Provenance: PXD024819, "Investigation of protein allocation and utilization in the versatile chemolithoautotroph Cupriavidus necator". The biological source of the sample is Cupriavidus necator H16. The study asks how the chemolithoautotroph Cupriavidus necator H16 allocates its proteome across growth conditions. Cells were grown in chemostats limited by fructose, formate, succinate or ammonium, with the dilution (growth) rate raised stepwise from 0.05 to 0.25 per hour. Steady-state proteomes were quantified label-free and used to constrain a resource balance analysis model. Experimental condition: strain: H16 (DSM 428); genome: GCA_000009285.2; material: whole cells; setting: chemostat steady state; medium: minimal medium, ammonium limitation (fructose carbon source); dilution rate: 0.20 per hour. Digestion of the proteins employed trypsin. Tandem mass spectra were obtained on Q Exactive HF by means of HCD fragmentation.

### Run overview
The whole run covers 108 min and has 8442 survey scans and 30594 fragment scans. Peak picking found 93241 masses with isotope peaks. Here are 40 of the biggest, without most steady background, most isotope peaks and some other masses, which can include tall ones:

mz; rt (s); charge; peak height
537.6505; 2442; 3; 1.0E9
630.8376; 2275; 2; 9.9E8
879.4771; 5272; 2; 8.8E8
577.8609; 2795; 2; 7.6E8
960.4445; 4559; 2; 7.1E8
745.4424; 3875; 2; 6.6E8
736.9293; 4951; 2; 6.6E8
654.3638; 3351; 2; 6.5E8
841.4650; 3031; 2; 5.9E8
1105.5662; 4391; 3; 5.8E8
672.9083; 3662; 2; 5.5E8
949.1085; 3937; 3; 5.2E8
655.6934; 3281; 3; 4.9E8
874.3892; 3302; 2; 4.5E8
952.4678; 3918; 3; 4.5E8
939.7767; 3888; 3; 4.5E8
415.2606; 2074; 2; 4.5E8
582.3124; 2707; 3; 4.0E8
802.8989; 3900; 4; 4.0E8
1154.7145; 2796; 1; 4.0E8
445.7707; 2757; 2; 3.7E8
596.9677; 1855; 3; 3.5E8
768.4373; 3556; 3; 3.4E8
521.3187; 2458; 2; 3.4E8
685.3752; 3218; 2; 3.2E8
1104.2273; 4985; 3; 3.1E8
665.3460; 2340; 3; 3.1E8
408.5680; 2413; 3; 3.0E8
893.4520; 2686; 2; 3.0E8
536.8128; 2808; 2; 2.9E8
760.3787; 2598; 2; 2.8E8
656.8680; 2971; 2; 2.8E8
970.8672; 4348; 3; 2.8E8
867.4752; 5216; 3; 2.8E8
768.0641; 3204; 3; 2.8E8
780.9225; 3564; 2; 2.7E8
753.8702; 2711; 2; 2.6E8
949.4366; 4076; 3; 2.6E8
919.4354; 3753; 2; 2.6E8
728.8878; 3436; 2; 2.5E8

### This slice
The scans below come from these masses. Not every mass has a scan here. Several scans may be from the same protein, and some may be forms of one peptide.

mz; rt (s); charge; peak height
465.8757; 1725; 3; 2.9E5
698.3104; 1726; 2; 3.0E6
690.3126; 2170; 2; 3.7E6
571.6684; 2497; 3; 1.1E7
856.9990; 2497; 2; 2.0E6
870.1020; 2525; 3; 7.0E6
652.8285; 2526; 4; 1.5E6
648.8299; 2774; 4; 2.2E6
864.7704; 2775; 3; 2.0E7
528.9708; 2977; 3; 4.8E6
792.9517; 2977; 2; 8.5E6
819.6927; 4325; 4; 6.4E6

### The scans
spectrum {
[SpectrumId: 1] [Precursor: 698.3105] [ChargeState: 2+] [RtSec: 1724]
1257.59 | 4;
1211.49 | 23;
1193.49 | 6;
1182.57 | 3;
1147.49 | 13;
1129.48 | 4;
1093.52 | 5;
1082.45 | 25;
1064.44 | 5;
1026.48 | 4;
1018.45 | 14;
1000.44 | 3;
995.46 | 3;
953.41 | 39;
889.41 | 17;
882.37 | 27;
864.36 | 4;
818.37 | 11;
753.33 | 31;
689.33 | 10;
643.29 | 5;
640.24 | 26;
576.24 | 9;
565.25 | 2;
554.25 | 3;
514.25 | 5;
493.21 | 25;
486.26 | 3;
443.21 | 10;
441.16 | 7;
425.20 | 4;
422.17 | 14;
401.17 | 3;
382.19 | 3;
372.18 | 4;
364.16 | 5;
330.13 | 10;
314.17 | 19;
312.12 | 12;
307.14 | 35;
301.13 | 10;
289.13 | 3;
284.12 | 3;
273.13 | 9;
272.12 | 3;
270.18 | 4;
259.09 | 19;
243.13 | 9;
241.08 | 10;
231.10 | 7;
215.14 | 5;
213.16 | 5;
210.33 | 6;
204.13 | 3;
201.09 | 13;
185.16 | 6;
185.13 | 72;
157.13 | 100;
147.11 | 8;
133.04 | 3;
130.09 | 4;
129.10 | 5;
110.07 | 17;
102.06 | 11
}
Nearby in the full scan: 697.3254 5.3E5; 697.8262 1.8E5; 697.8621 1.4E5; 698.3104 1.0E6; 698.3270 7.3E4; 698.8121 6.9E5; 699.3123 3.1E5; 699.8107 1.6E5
Best match: ALEEAELM[Oxidation]ADC[Carbamidomethyl]K 99%
Protein: Cell division protein FtsA (ftsA, Q0K6M8)
Marked peaks:
102.06,imm(E)
129.10,y1-H2O
130.09,y1-NH3
133.04,imm(C(cam))
147.11,y1
157.13,a2
185.13,b2
201.09,internal-EA
215.14,internal-LE-CO
231.10,internal-EE-CO
241.08,internal-EE-H2O
243.13,internal-LE
259.09,internal-EE
289.13,y2-H2O
307.14,y2
312.12,internal-EEA-H2O
314.17,b3
330.13,internal-EEA
422.17,y3
425.20,b4-H2O
443.21,b4
486.26,a5
493.21,y4
514.25,b5
576.24,y5-CH4SO
640.24,y5
643.29,b6
689.33,y6-CH4SO
753.33,y6
818.37,y7-CH4SO
864.36,y7-H2O
882.37,y7
889.41,y8-CH4SO
953.41,y8
1018.45,y9-CH4SO
1064.44,y9-H2O
1082.45,y9
1147.49,y10-CH4SO
1193.49,y10-H2O
1211.49,y10

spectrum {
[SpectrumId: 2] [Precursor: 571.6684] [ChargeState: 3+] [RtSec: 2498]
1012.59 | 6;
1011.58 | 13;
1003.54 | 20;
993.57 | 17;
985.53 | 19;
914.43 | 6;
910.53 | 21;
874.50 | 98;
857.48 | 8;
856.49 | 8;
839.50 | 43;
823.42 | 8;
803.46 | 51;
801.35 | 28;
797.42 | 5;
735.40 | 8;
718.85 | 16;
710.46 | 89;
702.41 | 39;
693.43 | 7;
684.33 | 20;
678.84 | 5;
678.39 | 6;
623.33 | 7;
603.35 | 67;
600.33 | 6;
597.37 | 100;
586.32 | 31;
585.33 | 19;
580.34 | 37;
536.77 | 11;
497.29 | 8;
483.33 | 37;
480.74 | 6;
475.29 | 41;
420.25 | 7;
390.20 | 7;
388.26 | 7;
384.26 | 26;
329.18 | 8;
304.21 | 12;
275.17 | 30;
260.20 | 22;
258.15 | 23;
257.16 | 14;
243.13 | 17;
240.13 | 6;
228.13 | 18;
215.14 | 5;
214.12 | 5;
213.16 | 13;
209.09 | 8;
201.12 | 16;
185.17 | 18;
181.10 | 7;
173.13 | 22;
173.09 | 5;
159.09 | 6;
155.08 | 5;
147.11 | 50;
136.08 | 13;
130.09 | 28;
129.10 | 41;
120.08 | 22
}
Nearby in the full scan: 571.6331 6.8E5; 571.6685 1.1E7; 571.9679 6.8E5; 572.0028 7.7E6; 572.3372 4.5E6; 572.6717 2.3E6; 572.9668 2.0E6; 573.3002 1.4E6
Best match: KGVVVNIEATVQSIQK 99%
Protein: Cell division protein FtsA (ftsA, Q0K6M8)
Marked peaks:
129.10,y1-H2O
130.09,y1-NH3
147.11,y1
155.08,internal-AT-H2O
173.09,internal-AT
173.13,internal-TV-CO
201.12,internal-TV
214.12,internal-VN
215.14,internal-IE-CO
228.13,internal-NI
243.13,internal-IE
257.16,y2-H2O
258.15,y2-NH3
275.17,y2
329.18,internal-TVQ
384.26,b4
388.26,y3
420.25,b8^2
475.29,y4
483.33,b5
497.29,b10-H2O^2
580.34,b6-NH3
585.33,y5-H2O
586.32,y5-NH3
597.37,b6
603.35,y5
693.43,b7-NH3
702.41,y6
710.46,b7
803.46,y7
839.50,b8
856.49,y8-H2O
874.50,y8
910.53,b9
985.53,y9-H2O
993.57,b10-H2O
1003.54,y9
1011.58,b10
Likely interfering peptide: RTGAQDGDIIFFGADK [z=3] - y4 390.20, y6 684.33, y7 797.42, b8 801.35, b9 914.43

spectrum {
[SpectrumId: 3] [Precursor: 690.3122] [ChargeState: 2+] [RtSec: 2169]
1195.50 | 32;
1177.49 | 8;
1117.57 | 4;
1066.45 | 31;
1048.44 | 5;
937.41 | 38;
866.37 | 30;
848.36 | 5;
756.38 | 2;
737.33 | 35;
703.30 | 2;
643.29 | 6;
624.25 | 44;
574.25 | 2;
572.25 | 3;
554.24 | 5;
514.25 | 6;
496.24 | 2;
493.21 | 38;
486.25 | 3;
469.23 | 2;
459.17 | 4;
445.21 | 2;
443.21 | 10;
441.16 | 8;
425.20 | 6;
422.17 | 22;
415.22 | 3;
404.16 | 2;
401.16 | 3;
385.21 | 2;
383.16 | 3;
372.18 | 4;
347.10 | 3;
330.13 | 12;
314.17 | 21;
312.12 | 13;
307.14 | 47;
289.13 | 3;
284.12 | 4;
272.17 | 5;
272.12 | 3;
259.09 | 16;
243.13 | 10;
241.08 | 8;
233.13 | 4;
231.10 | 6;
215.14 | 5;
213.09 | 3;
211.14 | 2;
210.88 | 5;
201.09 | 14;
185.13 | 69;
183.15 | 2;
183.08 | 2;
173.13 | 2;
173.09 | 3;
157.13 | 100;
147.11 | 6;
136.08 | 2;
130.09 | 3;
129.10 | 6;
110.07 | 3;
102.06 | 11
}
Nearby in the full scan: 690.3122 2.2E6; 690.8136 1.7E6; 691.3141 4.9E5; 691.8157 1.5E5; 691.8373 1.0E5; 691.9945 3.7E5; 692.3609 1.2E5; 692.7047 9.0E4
Compared with scan 1, the neutral mass is about 16.00 Da lighter. Shared peaks include that scan's b3, b4, b5, b6, y1, y2, y3 and y4. Moved by the same mass: scan 1's y5 to 624.25, y6 to 737.33, y7 to 866.37, y8 to 937.41, y9 to 1066.45.
Best match: ALEEAELMADC[Carbamidomethyl]K 99%
Protein: Cell division protein FtsA (ftsA, Q0K6M8)
Marked peaks:
102.06,imm(E)
129.10,y1-H2O
130.09,y1-NH3
147.11,y1
157.13,a2
173.09,internal-EA-CO
183.08,internal-EA-H2O
185.13,b2
201.09,internal-EA
215.14,internal-LE-CO
231.10,internal-EE-CO
241.08,internal-EE-H2O
243.13,internal-LE
259.09,internal-EE
289.13,y2-H2O
307.14,y2
312.12,internal-EEA-H2O
314.17,b3
330.13,internal-EEA
347.10,internal-ADC[Carbamidomethyl]
372.18,internal-LEE
404.16,y3-H2O
415.22,a4
422.17,y3
425.20,b4-H2O
443.21,b4
445.21,internal-AELM
459.17,internal-EEAE
486.25,a5
493.21,y4
496.24,b5-H2O
514.25,b5
624.25,y5
643.29,b6
737.33,y6
756.38,b7
848.36,y7-H2O
866.37,y7
937.41,y8
1048.44,y9-H2O
1066.45,y9
1177.49,y10-H2O
1195.50,y10

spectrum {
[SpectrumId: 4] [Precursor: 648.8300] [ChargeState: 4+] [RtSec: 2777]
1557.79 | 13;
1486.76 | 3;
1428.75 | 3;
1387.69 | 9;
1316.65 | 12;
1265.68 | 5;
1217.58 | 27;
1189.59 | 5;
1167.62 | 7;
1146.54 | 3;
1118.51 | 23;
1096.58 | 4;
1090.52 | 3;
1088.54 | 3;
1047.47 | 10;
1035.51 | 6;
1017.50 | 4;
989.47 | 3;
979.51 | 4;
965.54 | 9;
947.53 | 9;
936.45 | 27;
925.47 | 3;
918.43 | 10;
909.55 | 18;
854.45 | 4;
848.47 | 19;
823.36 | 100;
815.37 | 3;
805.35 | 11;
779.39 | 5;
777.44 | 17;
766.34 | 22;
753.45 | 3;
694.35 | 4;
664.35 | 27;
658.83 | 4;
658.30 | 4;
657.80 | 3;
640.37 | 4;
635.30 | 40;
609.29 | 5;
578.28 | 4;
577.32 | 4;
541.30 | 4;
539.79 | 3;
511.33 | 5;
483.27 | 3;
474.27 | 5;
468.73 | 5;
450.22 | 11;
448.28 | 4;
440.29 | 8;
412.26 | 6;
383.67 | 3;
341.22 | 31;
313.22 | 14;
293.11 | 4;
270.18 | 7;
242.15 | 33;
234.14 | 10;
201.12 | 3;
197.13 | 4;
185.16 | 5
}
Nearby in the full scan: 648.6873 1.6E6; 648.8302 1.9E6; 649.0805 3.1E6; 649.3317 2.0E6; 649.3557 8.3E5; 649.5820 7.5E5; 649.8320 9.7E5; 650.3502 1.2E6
Best match: VAAVVAELRPDGSYEVIGMGQSESK 99%
Protein: Cell division protein FtsA (ftsA, Q0K6M8)
Marked peaks:
234.14,y2
242.15,b3
293.11,internal-YE
313.22,a4
341.22,b4
383.67,y7^2
440.29,b5
450.22,y4
468.73,y9^2
511.33,b6
578.28,y5
635.30,y6
640.37,b7
753.45,b8
766.34,y7
779.39,b15^2
805.35,y8-H2O
823.36,y8
909.55,b9
918.43,y9-H2O
936.45,y9
979.51,b19^2
1017.50,y10-H2O
1035.51,y10
1146.54,y11-H2O
1265.68,b13
1428.75,b14
1557.79,b15
Likely interfering peptide: VGILHSLSGTMAISETSLK [z=3] - b3 270.18, y4 448.28, y5 577.32, y6 664.35, y7 777.44, y8 848.47, b10 965.54, b11 1096.58, b12 1167.62

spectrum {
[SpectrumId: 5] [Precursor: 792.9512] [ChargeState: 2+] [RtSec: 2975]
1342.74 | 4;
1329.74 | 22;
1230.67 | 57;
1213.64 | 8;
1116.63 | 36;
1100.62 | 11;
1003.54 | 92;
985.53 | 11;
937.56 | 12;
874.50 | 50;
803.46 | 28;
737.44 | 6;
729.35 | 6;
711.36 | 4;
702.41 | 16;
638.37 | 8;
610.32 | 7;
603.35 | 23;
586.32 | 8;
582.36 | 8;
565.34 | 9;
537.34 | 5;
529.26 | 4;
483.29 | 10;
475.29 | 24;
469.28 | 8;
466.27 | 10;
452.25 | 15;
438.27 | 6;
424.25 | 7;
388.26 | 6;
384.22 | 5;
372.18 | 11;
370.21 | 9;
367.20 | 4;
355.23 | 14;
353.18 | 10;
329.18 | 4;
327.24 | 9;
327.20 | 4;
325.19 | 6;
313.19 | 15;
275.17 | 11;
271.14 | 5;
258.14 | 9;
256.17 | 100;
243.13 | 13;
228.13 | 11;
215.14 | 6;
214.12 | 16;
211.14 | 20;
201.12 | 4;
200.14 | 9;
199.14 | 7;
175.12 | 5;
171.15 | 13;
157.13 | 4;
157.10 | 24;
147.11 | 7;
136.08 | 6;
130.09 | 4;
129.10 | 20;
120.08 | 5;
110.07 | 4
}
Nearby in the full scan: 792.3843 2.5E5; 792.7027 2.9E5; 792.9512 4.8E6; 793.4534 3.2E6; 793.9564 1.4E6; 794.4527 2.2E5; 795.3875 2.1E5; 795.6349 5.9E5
Relative to scan 2, the neutral mass is about 128.10 Da lighter. Shared peaks include scan 2's y2, y3, y4, y5, y6, y7, y8 and y9. Shifted by that mass: scan 2's b4 to 256.17 (b3 here), b5 to 355.23 (b4 here), b6 to 469.28 (b5 here), b7 to 582.36 (b6 here).
Best match: GVVVNIEATVQSIQK 99%
Protein: Cell division protein FtsA (ftsA, Q0K6M8)
Marked peaks:
129.10,a2
130.09,y1-NH3
147.11,y1
157.10,b2
171.15,internal-VV-CO
199.14,internal-VV
200.14,internal-NI-CO
201.12,internal-TV
214.12,internal-VN
215.14,internal-IE-CO
228.13,internal-NI
243.13,internal-IE
256.17,b3
258.14,y2-NH3
275.17,y2
313.19,internal-VVN
327.20,internal-VNI
327.24,a4
329.18,internal-TVQ
355.23,b4
388.26,y3
452.25,b5-NH3
469.28,b5
475.29,y4
565.34,b6-NH3
582.36,b6
586.32,y5-NH3
603.35,y5
702.41,y6
803.46,y7
874.50,y8
985.53,y9-H2O
1003.54,y9
1116.63,y10
1213.64,y11-NH3
1230.67,y11
1329.74,y12

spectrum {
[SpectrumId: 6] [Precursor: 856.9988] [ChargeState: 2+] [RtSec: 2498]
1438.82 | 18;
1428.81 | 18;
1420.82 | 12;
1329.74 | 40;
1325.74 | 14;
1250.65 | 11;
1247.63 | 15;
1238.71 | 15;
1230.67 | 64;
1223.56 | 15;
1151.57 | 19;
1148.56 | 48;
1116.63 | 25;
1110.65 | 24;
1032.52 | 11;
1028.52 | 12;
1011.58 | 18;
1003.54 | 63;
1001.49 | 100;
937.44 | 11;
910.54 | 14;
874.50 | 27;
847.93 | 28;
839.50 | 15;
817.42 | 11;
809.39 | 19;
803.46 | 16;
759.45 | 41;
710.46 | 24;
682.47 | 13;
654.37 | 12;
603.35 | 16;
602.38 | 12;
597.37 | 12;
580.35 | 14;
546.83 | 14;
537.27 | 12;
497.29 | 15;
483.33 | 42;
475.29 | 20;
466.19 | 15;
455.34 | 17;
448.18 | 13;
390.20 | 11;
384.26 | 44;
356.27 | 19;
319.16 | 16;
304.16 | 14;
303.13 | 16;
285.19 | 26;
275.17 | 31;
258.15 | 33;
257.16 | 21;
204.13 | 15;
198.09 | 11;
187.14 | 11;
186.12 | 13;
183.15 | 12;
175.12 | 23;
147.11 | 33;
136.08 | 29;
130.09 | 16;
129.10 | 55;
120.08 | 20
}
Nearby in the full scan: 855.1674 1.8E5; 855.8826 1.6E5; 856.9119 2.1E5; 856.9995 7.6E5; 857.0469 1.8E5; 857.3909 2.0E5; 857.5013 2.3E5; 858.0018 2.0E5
Same neutral mass as scan 2, in a different charge state and at about the same time. The peaks in common include that scan's b10, y1, y2, y4, y5, y7, y8 and y9.
Best match: KGVVVNIEATVQSIQK 99%
Protein: Cell division protein FtsA (ftsA, Q0K6M8)
Marked peaks:
129.10,y1-H2O
130.09,y1-NH3
147.11,y1
186.12,b2
257.16,y2-H2O
258.15,y2-NH3
275.17,y2
285.19,b3
356.27,a4
384.26,b4
455.34,a5
475.29,y4
483.33,b5
497.29,b10-H2O^2
546.83,b11-H2O^2
580.35,b6-NH3
597.37,b6
603.35,y5
654.37,b13-H2O^2
682.47,a7
710.46,b7
803.46,y7
839.50,b8
874.50,y8
910.54,b9
1003.54,y9
1011.58,b10
1110.65,b11
1116.63,y10
1230.67,y11
1238.71,b12
1325.74,b13
1329.74,y12
1420.82,b14-H2O
1428.81,y13
1438.82,b14

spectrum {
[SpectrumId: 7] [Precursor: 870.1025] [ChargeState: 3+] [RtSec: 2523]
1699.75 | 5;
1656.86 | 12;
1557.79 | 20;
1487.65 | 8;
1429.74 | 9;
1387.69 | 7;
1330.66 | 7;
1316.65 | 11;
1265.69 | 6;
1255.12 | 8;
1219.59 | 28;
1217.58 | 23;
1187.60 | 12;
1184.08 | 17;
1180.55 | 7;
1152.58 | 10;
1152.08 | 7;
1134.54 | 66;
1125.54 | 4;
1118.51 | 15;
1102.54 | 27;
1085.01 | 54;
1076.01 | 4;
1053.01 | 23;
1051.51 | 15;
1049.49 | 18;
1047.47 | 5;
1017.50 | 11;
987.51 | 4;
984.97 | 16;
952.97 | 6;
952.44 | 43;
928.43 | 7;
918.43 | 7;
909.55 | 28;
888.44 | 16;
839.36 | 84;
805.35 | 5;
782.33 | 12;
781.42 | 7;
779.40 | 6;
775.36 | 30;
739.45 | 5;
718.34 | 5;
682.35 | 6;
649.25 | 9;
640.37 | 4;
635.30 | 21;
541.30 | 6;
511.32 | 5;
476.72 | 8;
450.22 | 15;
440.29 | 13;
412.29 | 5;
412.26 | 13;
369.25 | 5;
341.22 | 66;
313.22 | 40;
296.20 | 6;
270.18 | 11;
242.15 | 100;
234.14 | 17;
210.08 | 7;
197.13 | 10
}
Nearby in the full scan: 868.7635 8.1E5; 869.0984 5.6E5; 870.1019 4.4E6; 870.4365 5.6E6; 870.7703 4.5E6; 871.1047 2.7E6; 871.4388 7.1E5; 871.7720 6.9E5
Relative to scan 4, the neutral mass is about 15.99 Da heavier. Shared peaks include scan 4's b7, b9, b13, b15, b15^2, y2, y4 and y6. Shifted by that mass, divided by the ion's charge: that scan's b19^2 to 987.51, y7 to 782.33, y8 to 839.36, y9 to 952.44, y9^2 to 476.72.
Best match: VAAVVAELRPDGSYEVIGM[Oxidation]GQSESK 99%
Protein: Cell division protein FtsA (ftsA, Q0K6M8)
Marked peaks:
234.14,y2
242.15,b3
270.18,internal-AVV
313.22,a4
341.22,b4
412.29,a5
440.29,b5
450.22,y4
476.72,y9^2
511.32,b6
635.30,y6
640.37,b7
649.25,internal-PDGSYE
718.34,y7-CH4SO
775.36,y8-CH4SO
779.40,b15^2
782.33,y7
839.36,y8
888.44,y9-CH4SO
909.55,b9
928.43,y17^2
952.44,y9
952.97,y18-CH4SO^2
984.97,y18^2
987.51,b19^2
1017.50,y19-CH4SO^2
1049.49,y19^2
1051.51,y10
1053.01,y20-CH4SO^2
1076.01,y20-H2O^2
1085.01,y20^2
1102.54,y21-CH4SO^2
1125.54,y21-H2O^2
1134.54,y21^2
1152.08,y22-CH4SO^2
1152.58,y22-CH4SO^2+i
1180.55,y11
1184.08,y22^2
1187.60,y23-CH4SO^2
1219.59,y23^2
1255.12,y24^2
1265.69,b13
1557.79,b15
1656.86,b16
1699.75,y16

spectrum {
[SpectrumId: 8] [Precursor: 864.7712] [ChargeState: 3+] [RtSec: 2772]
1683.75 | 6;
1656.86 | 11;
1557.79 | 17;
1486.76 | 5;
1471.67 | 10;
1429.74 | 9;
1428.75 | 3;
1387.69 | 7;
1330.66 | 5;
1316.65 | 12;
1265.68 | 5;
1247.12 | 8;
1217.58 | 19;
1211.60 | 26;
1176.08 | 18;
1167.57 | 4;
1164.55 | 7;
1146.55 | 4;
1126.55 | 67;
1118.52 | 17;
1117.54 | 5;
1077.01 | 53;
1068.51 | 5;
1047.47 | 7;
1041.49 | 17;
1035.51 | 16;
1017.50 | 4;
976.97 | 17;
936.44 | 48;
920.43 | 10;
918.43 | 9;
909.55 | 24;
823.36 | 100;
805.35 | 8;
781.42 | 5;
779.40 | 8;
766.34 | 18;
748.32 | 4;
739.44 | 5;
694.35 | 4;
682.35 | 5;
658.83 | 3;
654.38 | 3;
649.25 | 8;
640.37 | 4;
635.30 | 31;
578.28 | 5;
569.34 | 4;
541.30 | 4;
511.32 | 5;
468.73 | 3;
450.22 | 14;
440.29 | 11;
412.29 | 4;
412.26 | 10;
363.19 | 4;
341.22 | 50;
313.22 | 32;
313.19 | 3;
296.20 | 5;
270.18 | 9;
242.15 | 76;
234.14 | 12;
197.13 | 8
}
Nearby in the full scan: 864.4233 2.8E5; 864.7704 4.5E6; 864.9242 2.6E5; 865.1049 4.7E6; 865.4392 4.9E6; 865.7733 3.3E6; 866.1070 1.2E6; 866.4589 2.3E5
The same neutral mass as scan 4, at another charge and at about the same time. Recurring here: that scan's y4, y5, y6, y7, y8, y9, y9^2 and y10.
Best match: VAAVVAELRPDGSYEVIGMGQSESK 99%
Protein: Cell division protein FtsA (ftsA, Q0K6M8)
Marked peaks:
234.14,y2
242.15,b3
270.18,internal-AVV
313.22,a4
341.22,b4
363.19,y3
412.29,a5
440.29,b5
450.22,y4
468.73,y9^2
511.32,b6
578.28,y5
635.30,y6
640.37,b7
649.25,internal-PDGSYE
766.34,y7
779.40,b15^2
805.35,y8-H2O
823.36,y8
909.55,b9
918.43,y9-H2O
920.43,y17^2
936.44,y9
976.97,y18^2
1017.50,y10-H2O
1035.51,y10
1041.49,y19^2
1068.51,y20-NH3^2
1077.01,y20^2
1117.54,y21-H2O^2
1126.55,y21^2
1146.55,y11-H2O
1164.55,y11
1167.57,y22-NH3^2
1176.08,y22^2
1211.60,y23^2
1247.12,y24^2
1265.68,b13
1428.75,b14
1471.67,y14
1557.79,b15
1656.86,b16
1683.75,y16

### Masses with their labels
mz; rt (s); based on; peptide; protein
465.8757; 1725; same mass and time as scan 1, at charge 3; ALEEAELM[Oxidation]ADC[Carbamidomethyl]K; ftsA
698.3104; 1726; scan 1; ALEEAELM[Oxidation]ADC[Carbamidomethyl]K; ftsA
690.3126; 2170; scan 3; ALEEAELMADC[Carbamidomethyl]K; ftsA
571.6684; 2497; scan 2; KGVVVNIEATVQSIQK; ftsA
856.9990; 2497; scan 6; KGVVVNIEATVQSIQK; ftsA
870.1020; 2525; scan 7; VAAVVAELRPDGSYEVIGM[Oxidation]GQSESK; ftsA
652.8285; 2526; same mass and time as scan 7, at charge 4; VAAVVAELRPDGSYEVIGM[Oxidation]GQSESK; ftsA
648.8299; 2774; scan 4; VAAVVAELRPDGSYEVIGMGQSESK; ftsA
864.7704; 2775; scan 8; VAAVVAELRPDGSYEVIGMGQSESK; ftsA
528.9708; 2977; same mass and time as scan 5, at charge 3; GVVVNIEATVQSIQK; ftsA
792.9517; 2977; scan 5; GVVVNIEATVQSIQK; ftsA
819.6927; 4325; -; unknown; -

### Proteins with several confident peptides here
- Scans 1, 2, 3, 4, 5, 6, 7 and 8: 4 peptides of Cell division protein FtsA (ftsA, Q0K6M8). These scans cover residues 19-43 and 47-74 of its 410 residues.